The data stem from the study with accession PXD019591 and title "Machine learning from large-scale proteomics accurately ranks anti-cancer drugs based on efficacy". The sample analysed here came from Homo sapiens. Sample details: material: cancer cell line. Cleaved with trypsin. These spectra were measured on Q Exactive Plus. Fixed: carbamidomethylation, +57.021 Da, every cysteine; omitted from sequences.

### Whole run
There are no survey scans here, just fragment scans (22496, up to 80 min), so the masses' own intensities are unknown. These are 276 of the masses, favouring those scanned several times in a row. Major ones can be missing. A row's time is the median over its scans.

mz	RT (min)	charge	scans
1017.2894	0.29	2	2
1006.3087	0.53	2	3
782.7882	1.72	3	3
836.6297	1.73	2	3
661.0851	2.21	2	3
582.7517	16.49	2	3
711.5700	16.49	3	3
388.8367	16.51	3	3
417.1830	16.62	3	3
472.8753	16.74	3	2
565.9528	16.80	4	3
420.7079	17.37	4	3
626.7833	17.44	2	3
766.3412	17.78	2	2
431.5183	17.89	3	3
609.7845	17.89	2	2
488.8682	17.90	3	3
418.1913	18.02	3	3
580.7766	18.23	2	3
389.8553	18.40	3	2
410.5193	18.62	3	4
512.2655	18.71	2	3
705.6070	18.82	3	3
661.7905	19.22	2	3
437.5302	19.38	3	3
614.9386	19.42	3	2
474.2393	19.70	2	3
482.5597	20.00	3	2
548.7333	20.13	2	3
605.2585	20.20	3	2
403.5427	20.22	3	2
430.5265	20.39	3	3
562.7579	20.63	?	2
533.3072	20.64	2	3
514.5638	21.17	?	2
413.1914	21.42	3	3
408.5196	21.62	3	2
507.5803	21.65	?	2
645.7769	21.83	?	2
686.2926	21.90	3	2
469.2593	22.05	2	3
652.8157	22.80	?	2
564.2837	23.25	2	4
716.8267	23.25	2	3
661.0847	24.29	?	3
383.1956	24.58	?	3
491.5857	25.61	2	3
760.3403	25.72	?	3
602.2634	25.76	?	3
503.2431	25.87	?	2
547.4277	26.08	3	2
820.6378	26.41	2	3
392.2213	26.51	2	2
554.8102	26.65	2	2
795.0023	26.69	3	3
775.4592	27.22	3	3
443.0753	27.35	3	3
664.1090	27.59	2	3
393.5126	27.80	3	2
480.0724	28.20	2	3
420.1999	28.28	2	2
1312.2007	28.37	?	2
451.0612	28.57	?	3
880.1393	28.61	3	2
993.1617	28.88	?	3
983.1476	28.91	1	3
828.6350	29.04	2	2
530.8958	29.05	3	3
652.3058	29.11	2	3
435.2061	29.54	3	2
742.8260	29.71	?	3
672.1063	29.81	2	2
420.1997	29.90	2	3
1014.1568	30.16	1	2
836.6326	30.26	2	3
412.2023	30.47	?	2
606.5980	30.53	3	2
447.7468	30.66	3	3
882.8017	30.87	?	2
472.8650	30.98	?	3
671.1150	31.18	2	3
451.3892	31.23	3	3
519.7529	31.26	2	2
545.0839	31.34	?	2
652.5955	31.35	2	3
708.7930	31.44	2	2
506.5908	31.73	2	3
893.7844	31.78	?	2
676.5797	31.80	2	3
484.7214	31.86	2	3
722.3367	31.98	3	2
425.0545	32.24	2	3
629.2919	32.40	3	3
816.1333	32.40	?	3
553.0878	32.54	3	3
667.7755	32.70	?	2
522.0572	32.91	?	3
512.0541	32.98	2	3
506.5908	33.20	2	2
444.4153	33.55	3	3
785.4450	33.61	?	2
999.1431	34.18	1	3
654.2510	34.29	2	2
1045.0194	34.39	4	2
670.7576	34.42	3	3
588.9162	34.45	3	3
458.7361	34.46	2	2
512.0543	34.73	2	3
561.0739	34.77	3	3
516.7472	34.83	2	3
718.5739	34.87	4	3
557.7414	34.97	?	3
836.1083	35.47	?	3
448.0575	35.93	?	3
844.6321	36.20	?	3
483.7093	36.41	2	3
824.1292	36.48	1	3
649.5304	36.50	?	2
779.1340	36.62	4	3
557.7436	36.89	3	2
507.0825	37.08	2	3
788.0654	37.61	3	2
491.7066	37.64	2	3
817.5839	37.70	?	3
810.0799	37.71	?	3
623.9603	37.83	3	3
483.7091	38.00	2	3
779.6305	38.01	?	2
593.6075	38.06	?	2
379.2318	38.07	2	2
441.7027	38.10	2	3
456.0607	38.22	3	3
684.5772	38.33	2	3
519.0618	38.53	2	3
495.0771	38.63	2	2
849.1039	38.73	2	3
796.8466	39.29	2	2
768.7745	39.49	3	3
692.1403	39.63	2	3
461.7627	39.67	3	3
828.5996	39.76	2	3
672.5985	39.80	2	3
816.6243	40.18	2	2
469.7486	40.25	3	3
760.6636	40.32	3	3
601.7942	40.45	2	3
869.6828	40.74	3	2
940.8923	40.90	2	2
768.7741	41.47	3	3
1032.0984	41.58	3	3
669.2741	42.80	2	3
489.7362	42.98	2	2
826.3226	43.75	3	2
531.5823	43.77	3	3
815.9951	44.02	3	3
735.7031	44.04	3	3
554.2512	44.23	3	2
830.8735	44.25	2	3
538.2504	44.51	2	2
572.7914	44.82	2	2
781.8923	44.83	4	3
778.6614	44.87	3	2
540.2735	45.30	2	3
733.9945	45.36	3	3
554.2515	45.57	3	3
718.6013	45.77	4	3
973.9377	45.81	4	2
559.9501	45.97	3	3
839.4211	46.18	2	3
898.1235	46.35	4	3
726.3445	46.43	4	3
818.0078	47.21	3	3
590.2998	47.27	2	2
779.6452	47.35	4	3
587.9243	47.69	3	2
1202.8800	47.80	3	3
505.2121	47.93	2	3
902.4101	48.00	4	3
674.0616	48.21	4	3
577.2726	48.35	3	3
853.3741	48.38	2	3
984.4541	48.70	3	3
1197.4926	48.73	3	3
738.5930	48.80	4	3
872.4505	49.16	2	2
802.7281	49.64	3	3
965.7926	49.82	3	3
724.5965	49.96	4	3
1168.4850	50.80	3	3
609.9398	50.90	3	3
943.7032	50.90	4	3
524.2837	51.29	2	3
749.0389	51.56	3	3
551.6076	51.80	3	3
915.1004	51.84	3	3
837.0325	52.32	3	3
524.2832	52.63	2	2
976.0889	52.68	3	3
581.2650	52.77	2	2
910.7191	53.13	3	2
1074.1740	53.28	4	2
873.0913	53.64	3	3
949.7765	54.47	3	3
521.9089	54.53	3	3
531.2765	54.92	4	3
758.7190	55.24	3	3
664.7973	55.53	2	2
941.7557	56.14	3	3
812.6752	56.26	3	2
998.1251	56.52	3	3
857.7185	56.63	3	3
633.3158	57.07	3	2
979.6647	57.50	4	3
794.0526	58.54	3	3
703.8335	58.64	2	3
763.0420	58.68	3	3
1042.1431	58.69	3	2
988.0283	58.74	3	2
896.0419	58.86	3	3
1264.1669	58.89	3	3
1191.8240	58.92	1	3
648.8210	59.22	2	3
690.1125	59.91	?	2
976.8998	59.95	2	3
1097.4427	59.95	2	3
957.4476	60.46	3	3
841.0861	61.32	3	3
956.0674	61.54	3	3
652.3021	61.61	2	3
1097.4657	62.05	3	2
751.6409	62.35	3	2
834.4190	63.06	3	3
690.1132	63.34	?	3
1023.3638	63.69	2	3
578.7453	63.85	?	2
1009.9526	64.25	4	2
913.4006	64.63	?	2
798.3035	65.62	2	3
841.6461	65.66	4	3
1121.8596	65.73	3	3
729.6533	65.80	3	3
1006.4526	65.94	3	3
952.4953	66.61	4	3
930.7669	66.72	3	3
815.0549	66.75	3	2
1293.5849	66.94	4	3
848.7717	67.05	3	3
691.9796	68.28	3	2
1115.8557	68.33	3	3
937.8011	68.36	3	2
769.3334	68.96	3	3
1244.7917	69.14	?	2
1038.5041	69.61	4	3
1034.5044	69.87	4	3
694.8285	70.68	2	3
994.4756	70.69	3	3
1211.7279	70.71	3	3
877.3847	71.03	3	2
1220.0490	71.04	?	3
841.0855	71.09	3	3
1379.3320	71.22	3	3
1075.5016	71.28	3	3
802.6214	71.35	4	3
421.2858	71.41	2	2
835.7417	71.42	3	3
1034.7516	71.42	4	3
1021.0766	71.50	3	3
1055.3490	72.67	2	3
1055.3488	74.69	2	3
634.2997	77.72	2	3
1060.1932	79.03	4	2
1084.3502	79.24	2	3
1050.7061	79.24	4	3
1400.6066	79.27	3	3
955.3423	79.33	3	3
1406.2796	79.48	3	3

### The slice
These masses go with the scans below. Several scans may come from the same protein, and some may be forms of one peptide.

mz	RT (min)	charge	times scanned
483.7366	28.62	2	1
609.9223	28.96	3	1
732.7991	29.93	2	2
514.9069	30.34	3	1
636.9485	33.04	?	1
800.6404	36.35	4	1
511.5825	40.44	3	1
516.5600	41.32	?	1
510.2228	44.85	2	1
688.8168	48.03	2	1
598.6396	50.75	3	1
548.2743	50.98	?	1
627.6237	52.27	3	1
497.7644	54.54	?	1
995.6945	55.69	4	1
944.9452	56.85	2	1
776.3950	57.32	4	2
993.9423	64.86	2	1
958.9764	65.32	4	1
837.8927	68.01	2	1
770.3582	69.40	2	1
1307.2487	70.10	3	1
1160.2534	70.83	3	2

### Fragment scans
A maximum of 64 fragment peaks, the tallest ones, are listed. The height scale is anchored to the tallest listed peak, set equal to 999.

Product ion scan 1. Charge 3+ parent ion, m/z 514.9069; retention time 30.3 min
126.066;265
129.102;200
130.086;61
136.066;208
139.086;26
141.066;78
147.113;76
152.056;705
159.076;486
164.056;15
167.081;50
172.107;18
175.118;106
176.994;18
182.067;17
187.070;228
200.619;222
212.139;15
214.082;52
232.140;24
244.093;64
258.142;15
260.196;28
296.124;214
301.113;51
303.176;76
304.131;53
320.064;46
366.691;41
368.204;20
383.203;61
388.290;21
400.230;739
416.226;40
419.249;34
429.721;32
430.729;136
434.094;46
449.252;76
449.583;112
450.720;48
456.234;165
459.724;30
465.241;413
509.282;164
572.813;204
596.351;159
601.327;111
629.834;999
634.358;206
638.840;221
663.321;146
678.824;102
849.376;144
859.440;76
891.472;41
Assignments: {"a2": 159.076, "y1": 175.118, "b2": 187.070, "y4 2+": 200.619, "y2": 232.140, "b3": 244.093, "b4": 301.113, "y3": 303.176, "int(GGPR)": 368.204, "y4-NH3": 383.203, "y4": 400.230, "y11-H3PO4 2+": 572.813, "y6": 596.351, "y12-H3PO4 2+": 601.327, "y13-H3PO4 2+": 629.834, "y13 2+": 678.824, "b9-H3PO4": 849.376, "y9-H3PO4": 891.472}
Rank 1: DAGGPRPES(+79.97)PVPAGR - 99%
From: Phosphatidylserine synthase 2 (PTDSS2, Q9BVG9)

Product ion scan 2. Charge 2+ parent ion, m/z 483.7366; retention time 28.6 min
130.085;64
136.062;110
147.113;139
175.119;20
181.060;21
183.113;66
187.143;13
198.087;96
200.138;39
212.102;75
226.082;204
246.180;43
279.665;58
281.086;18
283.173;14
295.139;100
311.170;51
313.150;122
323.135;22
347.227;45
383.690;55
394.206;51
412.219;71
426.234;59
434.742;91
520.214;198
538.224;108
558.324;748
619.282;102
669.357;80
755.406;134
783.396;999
Assignments: {"y1-NH3": 130.085, "y1": 147.113, "b2-H3PO4": 183.113, "y2": 246.180, "y5 2+": 279.665, "b2": 281.086, "int(PNT-H2O)": 295.139, "b3-H3PO4": 311.170, "int(PNT)": 313.150, "y3": 347.227, "int(PNTV)": 412.219, "prec-H3PO4 2+": 434.742, "y5": 558.324, "y6-NH3": 669.357, "y7-H3PO4": 755.406}
Rank 1: LS(+79.97)QPNTVK - 99%
From: Protein phosphatase 1G (PPM1G, O15355)

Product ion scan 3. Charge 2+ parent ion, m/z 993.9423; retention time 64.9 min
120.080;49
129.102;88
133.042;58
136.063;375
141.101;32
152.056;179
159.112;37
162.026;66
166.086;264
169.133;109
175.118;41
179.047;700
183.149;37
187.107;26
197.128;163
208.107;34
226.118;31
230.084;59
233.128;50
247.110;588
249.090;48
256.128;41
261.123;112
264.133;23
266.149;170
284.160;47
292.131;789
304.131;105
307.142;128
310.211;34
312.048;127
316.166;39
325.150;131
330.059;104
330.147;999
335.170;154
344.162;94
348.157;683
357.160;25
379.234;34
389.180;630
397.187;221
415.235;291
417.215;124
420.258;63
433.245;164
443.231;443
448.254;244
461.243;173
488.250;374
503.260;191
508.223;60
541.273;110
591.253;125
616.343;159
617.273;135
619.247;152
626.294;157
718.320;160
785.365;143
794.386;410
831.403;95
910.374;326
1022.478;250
Assignments: {"immonium C(cam)": 133.042, "int(PV-CO)": 169.133, "y1": 179.047, "int(PV)": 197.128, "int(QP)": 226.118, "int(PY-CO)": 233.128, "b2": 247.110, "int(M(+15.99)T)": 249.090, "int(PAS)": 256.128, "int(PY)": 261.123, "b3-CH4SO": 284.160, "y2": 292.131, "int(PVI)": 310.211, "b3-H2O": 330.147, "b3": 348.157, "int(QPM)": 357.160, "int(PYQ)": 389.180, "int(PMPA)": 397.187, "a4": 433.245, "b4-H2O": 443.231, "b4": 461.243, "y4": 488.250, "int(PYQPM)": 617.273, "int(PASS(+79.97)PV)": 619.247, "b7-H2O": 831.403, "y8": 910.374}
Rank 1: VM(+15.99)TIPYQPMPASS(+79.97)PVIC - 60%; VM(+15.99)TIPYQPMPAS(+79.97)SPVIC - 20%
The doubt is over which residue is modified.
From: Poly(rC)-binding protein 1 (PCBP1, Q15365), if the peptide is right

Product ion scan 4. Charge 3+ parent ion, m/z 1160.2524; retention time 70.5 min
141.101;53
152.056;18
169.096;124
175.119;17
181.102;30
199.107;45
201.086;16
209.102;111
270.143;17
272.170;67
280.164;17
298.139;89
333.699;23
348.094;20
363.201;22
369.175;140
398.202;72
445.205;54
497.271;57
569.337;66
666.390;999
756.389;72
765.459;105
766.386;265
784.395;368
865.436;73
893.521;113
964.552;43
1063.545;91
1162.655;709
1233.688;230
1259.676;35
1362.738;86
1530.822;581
Assignments: {"int(AP-CO)": 141.101, "int(AP)": 169.096, "y1": 175.119, "int(PT)": 199.107, "int(AE)": 201.086, "b2": 209.102, "int(APT)": 270.143, "y2": 272.170, "int(PAE)": 298.139, "y6 2+": 333.699, "int(PAEA)": 369.175, "int(PTAQ)": 398.202, "int(PTAQV)": 497.271, "y5": 569.337, "y6": 666.390, "y7": 765.459, "b7-H2O": 766.386, "b7": 784.395, "y8": 893.521, "y9": 964.552, "b10-H3PO4": 1063.545, "y11": 1162.655, "y12": 1233.688, "b12-H3PO4": 1259.676, "y13": 1362.738, "y15": 1530.822}
Rank 1: HAPTYTIPLS(+79.97)PVLS(+79.97)PTLPAEAPTAQVPPSLPR - 80%; HAPTYTIPLS(+79.97)PVLSPT(+79.97)LPAEAPTAQVPPSLPR - 10%
The doubt is over which residue is modified.
From: mRNA-decapping enzyme 1A (DCP1A, Q9NPI6)

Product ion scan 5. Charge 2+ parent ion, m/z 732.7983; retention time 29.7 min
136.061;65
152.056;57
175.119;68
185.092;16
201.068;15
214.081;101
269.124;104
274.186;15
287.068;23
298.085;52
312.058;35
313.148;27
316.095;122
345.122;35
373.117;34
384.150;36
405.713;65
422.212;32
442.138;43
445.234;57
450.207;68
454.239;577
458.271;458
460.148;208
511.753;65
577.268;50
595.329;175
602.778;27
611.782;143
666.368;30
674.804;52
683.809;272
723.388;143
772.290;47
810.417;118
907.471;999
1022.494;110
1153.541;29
Assignments: {"y1": 175.119, "int(PS)": 185.092, "b3-H3PO4": 214.081, "y2": 274.186, "b3": 312.058, "int(PSGA)": 313.148, "b4-H3PO4": 345.122, "y8 2+": 405.713, "y9-H2O 2+": 445.234, "int(PSGAH)": 450.207, "y9 2+": 454.239, "y4": 458.271, "b5-H3PO4": 460.148, "y10 2+": 511.753, "y11 2+": 577.268, "y5": 595.329, "y12-H3PO4 2+": 611.782, "y6": 666.368, "prec-H3PO4 2+": 683.809, "y7": 723.388, "b9-H3PO4": 772.290, "y8": 810.417, "y9": 907.471, "y10": 1022.494, "y11": 1153.541}
Rank 1: SGS(+79.97)MDPSGAHPSVR - 95%
From: KH domain-containing, RNA-binding, signal transduction-associated protein 1 (KHDRBS1, Q07666)

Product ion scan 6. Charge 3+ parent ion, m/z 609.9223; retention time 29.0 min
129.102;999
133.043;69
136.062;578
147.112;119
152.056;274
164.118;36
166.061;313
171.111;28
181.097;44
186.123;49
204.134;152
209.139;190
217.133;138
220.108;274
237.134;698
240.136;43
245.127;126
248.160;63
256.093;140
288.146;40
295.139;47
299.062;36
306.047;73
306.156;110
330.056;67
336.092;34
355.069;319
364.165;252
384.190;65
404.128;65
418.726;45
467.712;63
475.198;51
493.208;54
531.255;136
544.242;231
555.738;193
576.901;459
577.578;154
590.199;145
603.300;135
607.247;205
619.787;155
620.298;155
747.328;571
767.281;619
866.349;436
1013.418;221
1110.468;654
Assignments: {"y1-H2O": 129.102, "immonium C(cam)": 133.043, "y1": 147.112, "y2-H2O": 186.123, "y2": 204.134, "a2": 209.139, "int(PF-CO)": 217.133, "b2": 237.134, "int(PF)": 245.127, "b3-H3PO4": 306.156, "y3": 364.165, "y4-H2O": 475.198, "y4": 493.208, "y9 2+": 555.738, "y14 3+": 576.901, "b5": 590.199, "y5": 607.247, "y10 2+": 619.787, "y13-H3PO4 2+": 747.328, "y6": 767.281, "y7": 866.349, "y8": 1013.418, "y9": 1110.468}
Rank 1: VHS(+79.97)GEKPFVCNECGK - 99%
From: Zinc finger protein 460 (ZNF460, Q14592)

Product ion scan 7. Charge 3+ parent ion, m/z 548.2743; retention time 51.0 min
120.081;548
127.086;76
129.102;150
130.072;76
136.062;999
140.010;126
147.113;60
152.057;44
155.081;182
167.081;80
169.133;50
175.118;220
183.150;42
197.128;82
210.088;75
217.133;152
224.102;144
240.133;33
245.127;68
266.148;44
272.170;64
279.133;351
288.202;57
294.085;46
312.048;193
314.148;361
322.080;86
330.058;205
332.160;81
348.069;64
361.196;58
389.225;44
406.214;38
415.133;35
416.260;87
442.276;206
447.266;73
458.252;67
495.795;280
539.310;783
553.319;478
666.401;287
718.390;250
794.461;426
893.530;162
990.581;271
Assignments: {"immonium F": 120.081, "a2": 127.086, "b2": 155.081, "int(PV-CO)": 169.133, "y1": 175.118, "int(PV)": 197.128, "int(PF-CO)": 217.133, "b3-H3PO4": 224.102, "int(PF)": 245.127, "y2": 288.202, "a3": 294.085, "int(PFS-H2O)": 314.148, "b3": 322.080, "int(PFS)": 332.160, "y3": 416.260, "y7 2+": 447.266, "y8 2+": 495.795, "y9 2+": 539.310, "y4": 553.319, "y5": 666.401, "y6": 794.461, "y7": 893.530, "y8": 990.581}
Rank 1: GPS(+79.97)PFSPVQLHQLR - 99%
From: SWI/SNF-related matrix-associated actin-dependent regulator of chromatin subfamily A member 2 (SMARCA2, P51531)

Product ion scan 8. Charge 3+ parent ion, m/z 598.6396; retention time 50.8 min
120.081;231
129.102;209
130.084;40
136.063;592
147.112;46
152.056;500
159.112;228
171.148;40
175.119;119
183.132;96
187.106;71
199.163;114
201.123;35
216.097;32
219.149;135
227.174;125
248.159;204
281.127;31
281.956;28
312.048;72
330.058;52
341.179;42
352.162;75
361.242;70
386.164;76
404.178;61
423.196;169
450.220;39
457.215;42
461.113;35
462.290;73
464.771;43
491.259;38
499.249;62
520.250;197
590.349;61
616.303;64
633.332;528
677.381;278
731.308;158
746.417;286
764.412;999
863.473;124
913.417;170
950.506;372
Assignments: {"y1-H2O": 129.102, "y1-NH3": 130.084, "y1": 147.112, "int(SV-CO)": 159.112, "int(SV)": 187.106, "int(LS)": 201.123, "int(SQ)": 216.097, "int(LL)": 227.174, "y2": 248.159, "y3": 361.242, "int(SSQT)": 404.178, "b4-H3PO4": 423.196, "b8-H2O 2+": 457.215, "y4": 462.290, "b5-H3PO4": 520.250, "y5": 590.349, "b6-H3PO4": 633.332, "y6": 677.381, "b6": 731.308, "b7-H3PO4": 746.417, "y7": 764.412, "y8": 863.473, "b8-H2O": 913.417, "y9": 950.506}
Rank 1: (-17.03)-QKNS(+79.97)PLLSVSSQTITK - 99%
From: RING finger protein 214 (RNF214, Q8ND24)

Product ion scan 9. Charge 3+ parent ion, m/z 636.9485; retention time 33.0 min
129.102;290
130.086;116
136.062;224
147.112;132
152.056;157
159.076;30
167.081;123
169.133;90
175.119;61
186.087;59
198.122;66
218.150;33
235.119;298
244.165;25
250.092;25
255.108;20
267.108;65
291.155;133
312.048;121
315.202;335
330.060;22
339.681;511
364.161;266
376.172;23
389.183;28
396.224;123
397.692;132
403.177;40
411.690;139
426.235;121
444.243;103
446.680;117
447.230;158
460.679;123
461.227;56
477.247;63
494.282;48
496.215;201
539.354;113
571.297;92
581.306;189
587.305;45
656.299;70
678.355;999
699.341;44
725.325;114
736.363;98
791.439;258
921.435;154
Assignments: {"y1": 175.119, "y5 2+": 339.681, "y6 2+": 396.224, "y5": 678.355, "y6": 791.439}
Rank 1: KHLEDT(+79.97)AY(+79.97)LVEKM(+15.99)R - 60%
From: Clusterin-like protein 1 (CLUL1, Q15846), if the peptide is right

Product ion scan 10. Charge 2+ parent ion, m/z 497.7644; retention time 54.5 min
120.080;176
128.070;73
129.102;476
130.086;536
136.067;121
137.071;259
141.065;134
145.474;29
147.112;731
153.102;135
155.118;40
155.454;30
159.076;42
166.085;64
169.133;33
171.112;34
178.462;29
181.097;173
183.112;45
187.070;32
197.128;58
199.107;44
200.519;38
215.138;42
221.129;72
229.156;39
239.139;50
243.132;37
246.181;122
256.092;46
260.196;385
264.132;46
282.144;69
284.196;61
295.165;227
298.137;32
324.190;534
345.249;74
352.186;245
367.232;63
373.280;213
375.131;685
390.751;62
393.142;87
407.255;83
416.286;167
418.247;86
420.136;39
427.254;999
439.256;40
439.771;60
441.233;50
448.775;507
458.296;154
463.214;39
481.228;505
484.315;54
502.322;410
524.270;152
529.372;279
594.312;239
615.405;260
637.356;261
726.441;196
Assignments: {"y1-H2O": 129.102, "y1-NH3": 130.086, "y1": 147.112, "b2-H3PO4": 181.097, "y2": 260.196, "b3-H3PO4": 282.144, "y3": 373.280, "y7 2+": 407.255, "int(PTLE)": 441.233, "prec-H3PO4 2+": 448.775, "y4-H2O": 484.315, "y4": 502.322, "b5-H3PO4": 524.270, "y5": 615.405, "b6-H3PO4": 637.356}
Rank 1: T(+79.97)PTLEILK - 99%
From: Tyrosine-protein kinase Fes/Fps (FES, P07332)

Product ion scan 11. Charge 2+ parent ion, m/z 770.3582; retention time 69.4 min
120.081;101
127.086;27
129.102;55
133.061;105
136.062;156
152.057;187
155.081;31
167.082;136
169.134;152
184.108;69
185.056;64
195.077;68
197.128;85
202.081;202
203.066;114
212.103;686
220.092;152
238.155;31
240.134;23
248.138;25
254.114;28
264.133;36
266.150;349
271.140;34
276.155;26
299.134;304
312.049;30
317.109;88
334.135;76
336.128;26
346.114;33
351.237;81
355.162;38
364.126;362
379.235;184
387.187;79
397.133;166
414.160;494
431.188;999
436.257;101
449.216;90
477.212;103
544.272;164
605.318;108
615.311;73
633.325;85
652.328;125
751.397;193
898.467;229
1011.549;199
Assignments: {"immonium F": 120.081, "y1": 133.061, "b2-H3PO4": 167.082, "int(PV-CO)": 169.134, "int(PN-CO)": 184.108, "int(PV)": 197.128, "y2-H2O": 202.081, "y2-NH3": 203.066, "int(PN)": 212.103, "y2": 220.092, "b3-H3PO4": 266.150, "int(PNS)": 299.134, "y3-NH3": 317.109, "y3": 334.135, "a3": 336.128, "b3-H2O": 346.114, "b3": 364.126, "b4-H3PO4": 379.235, "int(IGSE)": 387.187, "y4-NH3": 414.160, "y4": 431.188, "b5-H3PO4": 436.257, "a4": 449.216, "b4": 477.212, "y5": 544.272, "b7-H3PO4": 652.328, "b8-H3PO4": 751.397, "b9-H3PO4": 898.467, "b10-H3PO4": 1011.549}
Rank 1: S(+79.97)PVIGSEVFLPNSN - 99%
From: Protein PML (PML, P29590)

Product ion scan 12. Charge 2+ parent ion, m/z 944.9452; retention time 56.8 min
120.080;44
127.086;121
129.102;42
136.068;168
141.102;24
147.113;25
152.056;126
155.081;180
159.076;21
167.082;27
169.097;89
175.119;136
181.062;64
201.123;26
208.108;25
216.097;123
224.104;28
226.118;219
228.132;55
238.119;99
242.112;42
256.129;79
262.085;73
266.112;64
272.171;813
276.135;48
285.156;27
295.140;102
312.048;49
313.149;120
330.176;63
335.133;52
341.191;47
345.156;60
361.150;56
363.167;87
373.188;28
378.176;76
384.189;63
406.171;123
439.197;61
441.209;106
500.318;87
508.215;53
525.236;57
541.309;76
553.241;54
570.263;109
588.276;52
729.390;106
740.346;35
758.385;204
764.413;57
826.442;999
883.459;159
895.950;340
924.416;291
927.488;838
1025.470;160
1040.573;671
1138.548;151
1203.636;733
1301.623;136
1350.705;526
Assignments: {"immonium F": 120.080, "a2": 127.086, "int(PA-CO)": 141.102, "b2": 155.081, "int(AS)": 159.076, "int(PA)": 169.097, "y1": 175.119, "int(SL)": 201.123, "b3-H2O": 208.108, "int(SQ)": 216.097, "b3": 226.118, "int(PAS-H2O)": 238.119, "int(PAS)": 256.129, "y2": 272.171, "int(QF)": 276.135, "a4": 285.156, "b4-H2O": 295.140, "b4": 313.149, "y3-H3PO4": 341.191, "int(SQF-H2O)": 345.156, "int(SQF)": 363.167, "int(PASQ)": 384.189, "int(QFY)": 439.197, "b5": 441.209, "y5-H3PO4": 541.309, "b6-H2O": 570.263, "b6": 588.276, "y7-H3PO4": 729.390, "y8-H3PO4": 826.442, "prec-H3PO4 2+": 895.950, "y8": 924.416, "y9-H3PO4": 927.488, "y9": 1025.470, "y10-H3PO4": 1040.573, "y10": 1138.548, "y11-H3PO4": 1203.636, "y11": 1301.623, "y12-H3PO4": 1350.705}
Rank 1: GPASQFYITPSTSLS(+79.97)PR - 98%
From: YLP motif-containing protein 1 (YLPM1, P49750)

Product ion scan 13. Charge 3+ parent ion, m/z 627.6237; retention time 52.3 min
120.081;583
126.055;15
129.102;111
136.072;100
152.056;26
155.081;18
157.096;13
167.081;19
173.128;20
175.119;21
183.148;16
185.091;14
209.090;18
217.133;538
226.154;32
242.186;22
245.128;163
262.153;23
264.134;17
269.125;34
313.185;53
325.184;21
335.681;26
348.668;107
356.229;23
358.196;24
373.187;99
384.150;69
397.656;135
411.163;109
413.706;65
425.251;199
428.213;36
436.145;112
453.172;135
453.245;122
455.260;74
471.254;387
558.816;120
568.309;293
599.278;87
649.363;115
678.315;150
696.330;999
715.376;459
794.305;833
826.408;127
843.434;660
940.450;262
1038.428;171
Assignments: {"immonium F": 120.081, "y1-H2O": 129.102, "int(PG)": 155.081, "y3-H3PO4 2+": 157.096, "int(PF-CO)": 217.133, "y2-H2O": 226.154, "b2": 242.186, "int(PF)": 245.128, "int(PGN)": 269.125, "y3-H3PO4": 313.185, "y7-H3PO4 2+": 348.668, "b3": 356.229, "b6 2+": 358.196, "int(PFQ)": 373.187, "int(PGND)": 384.150, "y7 2+": 397.656, "y3": 411.163, "b7-NH3 2+": 413.706, "y4-H3PO4": 428.213, "b4-H2O": 453.245, "b4": 471.254, "b5": 568.309, "y6-H3PO4": 599.278, "y7-H3PO4": 696.330, "b6": 715.376, "y7": 794.305, "b7-NH3": 826.408, "b7": 843.434, "y9-H3PO4": 940.450, "y9": 1038.428}
Rank 1: KLNDPFQPFPGNDS(+79.97)PK - 99%
From: Epidermal growth factor receptor substrate 15 (EPS15, P42566)

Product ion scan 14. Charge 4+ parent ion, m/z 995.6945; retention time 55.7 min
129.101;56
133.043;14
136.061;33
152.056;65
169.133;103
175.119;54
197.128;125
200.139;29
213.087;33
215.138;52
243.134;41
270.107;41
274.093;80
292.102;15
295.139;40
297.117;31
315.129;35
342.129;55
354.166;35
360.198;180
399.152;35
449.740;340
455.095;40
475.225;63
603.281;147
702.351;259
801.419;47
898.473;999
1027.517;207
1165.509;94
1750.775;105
Assignments: {"int(PV-CO)": 169.133, "y1": 175.119, "int(PV)": 197.128, "int(PD)": 213.087, "a2": 215.138, "b2": 243.134, "int(GPD)": 270.107, "int(EGQ-H2O)": 297.117, "int(EGQ)": 315.129, "int(PDE)": 342.129, "b3-H2O": 354.166, "y3": 360.198, "int(GPDE)": 399.152, "y8 2+": 449.740, "y4": 475.225, "y5": 603.281, "y6": 702.351, "y7": 801.419, "y8": 898.473, "y9": 1027.517, "b15": 1750.775}
Rank 1: ELEGQEPEPRPTEEEPGS(+79.97)PWSGPDELEPVVQDGQR - 70%; ELEGQEPEPRPTEEEPGSPWS(+79.97)GPDELEPVVQDGQR - 20%
The doubt is over which residue is modified.
From: Zinc finger protein ZFPM1 (ZFPM1, Q8IX07)

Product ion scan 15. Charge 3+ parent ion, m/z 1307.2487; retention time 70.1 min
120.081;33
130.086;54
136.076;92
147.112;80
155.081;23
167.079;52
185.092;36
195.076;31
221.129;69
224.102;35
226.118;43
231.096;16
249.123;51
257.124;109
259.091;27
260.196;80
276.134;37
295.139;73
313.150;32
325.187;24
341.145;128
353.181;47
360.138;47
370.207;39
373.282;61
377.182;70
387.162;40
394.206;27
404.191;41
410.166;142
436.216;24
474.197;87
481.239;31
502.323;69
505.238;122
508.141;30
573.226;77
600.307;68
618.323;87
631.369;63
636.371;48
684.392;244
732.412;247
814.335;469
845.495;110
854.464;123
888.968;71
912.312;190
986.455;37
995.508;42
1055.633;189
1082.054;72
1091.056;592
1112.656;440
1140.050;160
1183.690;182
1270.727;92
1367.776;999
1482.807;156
Assignments: {"immonium F": 120.081, "y1-NH3": 130.086, "immonium Y": 136.076, "y1": 147.112, "int(PG)": 155.081, "int(PS-H2O)": 167.079, "int(PS)": 185.092, "a2": 221.129, "int(PQ)": 226.118, "int(TE)": 231.096, "b2": 249.123, "int(QQ)": 257.124, "int(EE)": 259.091, "y2": 260.196, "int(FQ)": 276.134, "int(PSAG)": 313.150, "int(PQD)": 341.145, "int(TEE)": 360.138, "int(QQI)": 370.207, "y3": 373.282, "b3": 377.182, "int(FQQ)": 404.191, "y4": 502.323, "b4": 505.238, "int(S(+79.97)PQD)": 508.141, "b5-H2O": 600.307, "b5": 618.323, "y5": 631.369, "y13 2+": 684.392, "y6": 732.412, "y7": 845.495, "y16 2+": 854.464, "y17-H3PO4 2+": 888.968, "b8-H2O": 986.455, "y9": 1055.633, "y21-H3PO4 2+": 1091.056, "y10": 1112.656, "y21 2+": 1140.050, "y11": 1183.690, "y12": 1270.727, "y13": 1367.776, "y14": 1482.807}
Rank 1: TFQQIQEEEDDDYPGSYS(+79.97)PQDPSAGPLLTEELIK - 95%
From: Regulation of nuclear pre-mRNA domain-containing protein 1B (RPRD1B, Q9NQG5)

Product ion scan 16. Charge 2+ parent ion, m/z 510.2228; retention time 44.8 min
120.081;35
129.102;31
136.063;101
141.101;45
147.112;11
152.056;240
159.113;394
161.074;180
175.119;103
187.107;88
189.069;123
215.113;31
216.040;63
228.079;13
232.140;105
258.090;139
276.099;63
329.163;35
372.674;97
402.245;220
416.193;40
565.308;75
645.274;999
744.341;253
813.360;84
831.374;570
Assignments: {"int(SV-CO)": 159.113, "a2": 161.074, "y1": 175.119, "int(SV)": 187.107, "b2": 189.069, "y2-NH3": 215.113, "immonium Y(ph)": 216.040, "y2": 232.140, "b3-H2O": 258.090, "b3": 276.099, "y6 2+": 372.674, "y4": 402.245, "y7 2+": 416.193, "y5": 645.274, "y6": 744.341, "y7-H2O": 813.360, "y7": 831.374}
Rank 1: GMSVY(+79.97)GLGR - 99%
From: Calponin-3 (CNN3, Q15417)

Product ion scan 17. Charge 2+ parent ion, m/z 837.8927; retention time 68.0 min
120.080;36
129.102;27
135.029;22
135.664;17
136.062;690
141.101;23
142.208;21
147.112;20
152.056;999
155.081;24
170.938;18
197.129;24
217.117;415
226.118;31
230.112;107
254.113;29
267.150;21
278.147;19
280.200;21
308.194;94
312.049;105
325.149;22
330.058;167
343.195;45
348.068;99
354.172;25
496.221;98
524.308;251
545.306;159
Assignments: {"y2": 217.117, "b2": 230.112, "int(PPL)": 308.194, "b3": 343.195, "y5": 524.308}
Rank 1: TQLWASEPGT(+79.97)PPLPT - 35%; TQLWAS(+79.97)EPGTPPLPT - 5%
The doubt is over which residue is modified.
From: Serrate RNA effector molecule homolog (SRRT, Q9BXP5), if the peptide is right

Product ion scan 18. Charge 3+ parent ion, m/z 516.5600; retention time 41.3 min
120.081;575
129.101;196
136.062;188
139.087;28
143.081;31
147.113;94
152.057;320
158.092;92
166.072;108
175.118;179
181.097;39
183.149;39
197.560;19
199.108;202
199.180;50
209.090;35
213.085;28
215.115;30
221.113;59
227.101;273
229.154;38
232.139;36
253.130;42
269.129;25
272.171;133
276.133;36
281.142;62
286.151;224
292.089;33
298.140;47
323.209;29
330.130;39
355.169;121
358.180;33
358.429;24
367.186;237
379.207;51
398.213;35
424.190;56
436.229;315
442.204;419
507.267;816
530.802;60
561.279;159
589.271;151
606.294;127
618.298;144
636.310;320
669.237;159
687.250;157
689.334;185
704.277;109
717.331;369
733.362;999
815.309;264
Assignments: {"immonium F": 120.081, "y1-NH3": 158.092, "y1": 175.118, "int(PE-CO)": 199.108, "int(PE-H2O)": 209.090, "y2-NH3": 215.115, "int(PE)": 227.101, "y2": 232.139, "int(FQ)": 276.133, "b2": 286.151, "int(PEA)": 298.140, "b3-H3PO4": 355.169, "y7-H2O 2+": 358.180, "y7 2+": 367.186, "y3": 379.207, "y4": 436.229, "b4-H3PO4": 442.204, "y5": 507.267, "b5-H3PO4": 589.271, "y6-H2O": 618.298, "y6": 636.310, "b5-H2O": 669.237, "b5": 687.250, "b6-H3PO4": 717.331, "y7": 733.362, "b6": 815.309}
Rank 1: RES(+79.97)SFQPEAGFGR - 85%; RESS(+79.97)FQPEAGFGR - 15%
The doubt is over which residue is modified.
From: Homeobox protein Hox-B4 (HOXB4, P17483)

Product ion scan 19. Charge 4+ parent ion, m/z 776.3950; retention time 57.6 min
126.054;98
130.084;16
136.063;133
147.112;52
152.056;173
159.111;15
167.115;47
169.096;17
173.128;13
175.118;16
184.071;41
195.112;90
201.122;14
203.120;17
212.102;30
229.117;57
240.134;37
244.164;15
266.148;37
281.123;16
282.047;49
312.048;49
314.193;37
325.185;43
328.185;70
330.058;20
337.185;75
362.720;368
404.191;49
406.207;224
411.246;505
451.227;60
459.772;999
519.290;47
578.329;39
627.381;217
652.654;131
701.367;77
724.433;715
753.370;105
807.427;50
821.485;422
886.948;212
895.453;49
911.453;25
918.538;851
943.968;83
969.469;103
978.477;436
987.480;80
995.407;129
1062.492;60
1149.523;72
Assignments: {"y1-NH3": 130.084, "y1": 147.112, "int(PP-CO)": 167.115, "int(PA)": 169.096, "int(SL-CO)": 173.128, "b2-H3PO4": 184.071, "int(PP)": 195.112, "int(SL)": 201.122, "int(PAA)": 240.134, "int(PPA)": 266.148, "b3-H3PO4": 281.123, "b2": 282.047, "y7 2+": 314.193, "int(PGLG)": 325.185, "int(PPAA)": 337.185, "y8 2+": 362.720, "y9 2+": 411.246, "b5-H3PO4": 451.227, "y10 2+": 459.772, "int(PPPGLG)": 519.290, "y7": 627.381, "y8": 724.433, "b9-H3PO4": 807.427, "y9": 821.485, "y10": 918.538, "b20-H3PO4 2+": 943.968, "b21-H3PO4 2+": 987.480}
Rank 1: NS(+79.97)PGLGSLVSPHGPHMPPAASIPPPPGLGGVK - 85%
From: RING finger protein 214 (RNF214, Q8ND24)

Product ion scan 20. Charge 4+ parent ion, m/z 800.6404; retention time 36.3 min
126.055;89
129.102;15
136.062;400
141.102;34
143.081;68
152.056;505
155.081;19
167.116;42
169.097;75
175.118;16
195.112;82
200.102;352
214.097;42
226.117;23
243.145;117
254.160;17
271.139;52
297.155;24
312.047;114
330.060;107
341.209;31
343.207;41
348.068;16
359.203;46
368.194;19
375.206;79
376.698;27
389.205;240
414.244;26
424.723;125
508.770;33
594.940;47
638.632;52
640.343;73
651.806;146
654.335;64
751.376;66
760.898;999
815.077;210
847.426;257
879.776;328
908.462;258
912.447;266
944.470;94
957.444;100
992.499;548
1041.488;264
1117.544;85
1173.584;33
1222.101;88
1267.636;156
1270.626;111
Assignments: {"int(AP-CO)": 141.102, "b2": 143.081, "int(PG)": 155.081, "int(PP-CO)": 167.116, "int(AP)": 169.097, "y1": 175.118, "int(PP)": 195.112, "b3": 200.102, "int(GAP)": 226.117, "a4": 243.145, "int(PR)": 254.160, "b4": 271.139, "int(AGAP)": 297.155, "y7 2+": 341.209, "y3": 343.207, "b5": 368.194, "y4": 414.244, "y20 3+": 638.632, "y17 2+": 760.898, "y20-H3PO4 2+": 908.462, "y20 2+": 957.444, "y22-H3PO4 2+": 992.499, "y22 2+": 1041.488, "y26-H3PO4 2+": 1173.584, "y27-H3PO4 2+": 1222.101, "y15": 1267.636, "y28-H3PO4 2+": 1270.626}
Rank 1: AAGAPPPPPPGHAPAPES(+79.97)PRPGSGSGSGPGLAPAR - 90%
From: Zinc finger protein ZFPM1 (ZFPM1, Q8IX07)

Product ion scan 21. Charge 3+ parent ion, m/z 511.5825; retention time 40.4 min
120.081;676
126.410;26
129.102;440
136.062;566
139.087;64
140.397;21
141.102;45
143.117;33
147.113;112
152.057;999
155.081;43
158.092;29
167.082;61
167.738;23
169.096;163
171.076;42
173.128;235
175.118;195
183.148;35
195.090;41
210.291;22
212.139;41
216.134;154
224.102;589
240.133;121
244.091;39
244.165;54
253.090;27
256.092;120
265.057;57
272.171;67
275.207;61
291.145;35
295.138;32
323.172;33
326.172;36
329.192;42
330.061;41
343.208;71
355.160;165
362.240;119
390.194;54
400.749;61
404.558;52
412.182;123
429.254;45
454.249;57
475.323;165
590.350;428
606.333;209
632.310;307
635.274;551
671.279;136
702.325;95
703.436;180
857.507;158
Assignments: {"y1-H2O": 129.102, "y1": 147.113, "b2-H3PO4": 167.082, "b3-H3PO4": 224.102, "int(PAA)": 240.133, "int(ADG)": 244.091, "b2": 265.057, "y2": 275.207, "int(PGPA)": 323.172, "int(PID)": 326.172, "int(PAAD)": 355.160, "y3": 362.240, "y7 2+": 400.749, "y12 3+": 404.558, "int(PAADG)": 412.182, "y8 2+": 429.254, "y4": 475.323, "y5": 590.350, "y12 2+": 606.333, "b8-H3PO4": 635.274, "y6": 703.436, "y8": 857.507}
Rank 1: S(+79.97)PGPAADGPIDLSKK - 99%
From: Zinc finger protein ZFPM1 (ZFPM1, Q8IX07)

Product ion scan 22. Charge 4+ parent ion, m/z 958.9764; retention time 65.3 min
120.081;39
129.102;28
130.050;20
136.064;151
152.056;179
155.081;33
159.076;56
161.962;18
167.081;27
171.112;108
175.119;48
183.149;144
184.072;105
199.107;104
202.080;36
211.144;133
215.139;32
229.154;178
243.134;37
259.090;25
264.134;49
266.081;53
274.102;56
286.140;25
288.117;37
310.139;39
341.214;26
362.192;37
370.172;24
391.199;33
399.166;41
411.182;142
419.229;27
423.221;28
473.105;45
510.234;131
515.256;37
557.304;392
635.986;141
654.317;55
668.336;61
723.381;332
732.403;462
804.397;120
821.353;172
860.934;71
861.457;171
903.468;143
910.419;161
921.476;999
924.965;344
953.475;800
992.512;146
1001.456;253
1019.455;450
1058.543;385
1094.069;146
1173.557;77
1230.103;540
Assignments: {"immonium F": 120.081, "int(GP)": 155.081, "int(AS)": 159.076, "int(LG)": 171.112, "y1": 175.119, "a2": 183.149, "int(PT)": 199.107, "b2": 211.144, "int(SAD)": 274.102, "int(DLG)": 286.140, "int(PPD)": 310.139, "y7-H3PO4 2+": 362.192, "y7 2+": 411.182, "b4": 423.221, "y9 2+": 510.234, "y5": 557.304, "y7-H3PO4": 723.381, "b15 2+": 804.397, "y7": 821.353, "b16 2+": 860.934, "y9-H3PO4": 921.476, "b17 2+": 924.965, "b18 2+": 953.475, "y10-H3PO4": 992.512, "y9": 1019.455, "b20 2+": 1058.543, "b21 2+": 1094.069}
Rank 1: LPPDSLGSFQQQHTALQGPLASADLGLAPTPS(+79.97)PGLDR - 90%
From: Zinc finger protein ZFPM1 (ZFPM1, Q8IX07)

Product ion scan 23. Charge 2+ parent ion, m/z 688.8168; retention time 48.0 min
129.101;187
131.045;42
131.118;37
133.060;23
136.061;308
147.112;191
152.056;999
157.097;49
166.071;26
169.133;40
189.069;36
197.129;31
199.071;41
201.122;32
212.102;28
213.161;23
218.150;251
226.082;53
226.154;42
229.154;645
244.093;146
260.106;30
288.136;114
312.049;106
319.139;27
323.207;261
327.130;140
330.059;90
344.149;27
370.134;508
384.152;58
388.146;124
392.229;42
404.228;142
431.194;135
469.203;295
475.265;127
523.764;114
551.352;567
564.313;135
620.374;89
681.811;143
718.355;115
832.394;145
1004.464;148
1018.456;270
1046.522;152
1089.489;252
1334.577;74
Assignments: {"a2": 129.101, "b2": 157.097, "y2": 229.154, "int(GMA)": 260.106, "b3": 288.136, "int(PPK)": 323.207, "y5": 551.352, "y6-H3PO4": 620.374, "y6": 718.355, "y7": 832.394, "y9": 1018.456, "y10": 1089.489}
Rank 1: VGMADANS(+79.97)PPKPL - 99%
From: DNA (cytosine-5)-methyltransferase 1 (DNMT1, P26358)

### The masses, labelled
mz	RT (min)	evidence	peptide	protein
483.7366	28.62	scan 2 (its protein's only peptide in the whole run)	LS(+79.97)QPNTVK	PPM1G (rests on one peptide)
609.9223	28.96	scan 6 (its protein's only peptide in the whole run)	VHS(+79.97)GEKPFVCNECGK	ZNF460 (rests on one peptide)
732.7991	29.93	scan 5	SGS(+79.97)MDPSGAHPSVR	KHDRBS1
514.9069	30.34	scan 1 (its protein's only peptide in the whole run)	DAGGPRPES(+79.97)PVPAGR	PTDSS2 (rests on one peptide)
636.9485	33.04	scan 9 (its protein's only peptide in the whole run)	KHLEDT(+79.97)AY(+79.97)LVEKM(+15.99)R (uncertain)	CLUL1, if the peptide is right (rests on one peptide)
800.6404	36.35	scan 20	AAGAPPPPPPGHAPAPES(+79.97)PRPGSGSGSGPGLAPAR	ZFPM1
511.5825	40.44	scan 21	S(+79.97)PGPAADGPIDLSKK	ZFPM1
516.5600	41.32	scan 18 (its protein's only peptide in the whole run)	RES(+79.97)SFQPEAGFGR (site uncertain)	HOXB4 (rests on one peptide)
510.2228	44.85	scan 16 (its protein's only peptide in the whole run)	GMSVY(+79.97)GLGR	CNN3 (rests on one peptide)
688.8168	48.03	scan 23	VGMADANS(+79.97)PPKPL	DNMT1
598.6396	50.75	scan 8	(-17.03)-QKNS(+79.97)PLLSVSSQTITK	RNF214
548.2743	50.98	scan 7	GPS(+79.97)PFSPVQLHQLR	SMARCA2
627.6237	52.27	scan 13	KLNDPFQPFPGNDS(+79.97)PK	EPS15
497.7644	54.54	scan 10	T(+79.97)PTLEILK	FES
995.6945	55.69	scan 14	ELEGQEPEPRPTEEEPGS(+79.97)PWSGPDELEPVVQDGQR (site uncertain)	ZFPM1
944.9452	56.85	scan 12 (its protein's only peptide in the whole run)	GPASQFYITPSTSLS(+79.97)PR	YLPM1 (rests on one peptide)
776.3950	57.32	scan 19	NS(+79.97)PGLGSLVSPHGPHMPPAASIPPPPGLGGVK	RNF214
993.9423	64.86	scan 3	VM(+15.99)TIPYQPMPASS(+79.97)PVIC (uncertain)	PCBP1, if the peptide is right
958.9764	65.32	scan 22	LPPDSLGSFQQQHTALQGPLASADLGLAPTPS(+79.97)PGLDR	ZFPM1
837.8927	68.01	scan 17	TQLWASEPGT(+79.97)PPLPT (only a guess)	SRRT, if the peptide is right
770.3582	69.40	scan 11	S(+79.97)PVIGSEVFLPNSN	PML
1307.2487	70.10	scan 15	TFQQIQEEEDDDYPGSYS(+79.97)PQDPSAGPLLTEELIK	RPRD1B
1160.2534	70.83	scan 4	HAPTYTIPLS(+79.97)PVLS(+79.97)PTLPAEAPTAQVPPSLPR (site uncertain)	DCP1A

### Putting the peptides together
- Scans 8 and 19: 2 peptides of RING finger protein 214 (RNF214, Q8ND24). These scans cover residues 44-59 and 510-541 of its 703 residues.
- Scans 14, 20, 21 and 22: 4 peptides of Zinc finger protein ZFPM1 (ZFPM1, Q8IX07). These scans cover residues 67-101, 394-430 and 751-800 of its 1006 residues.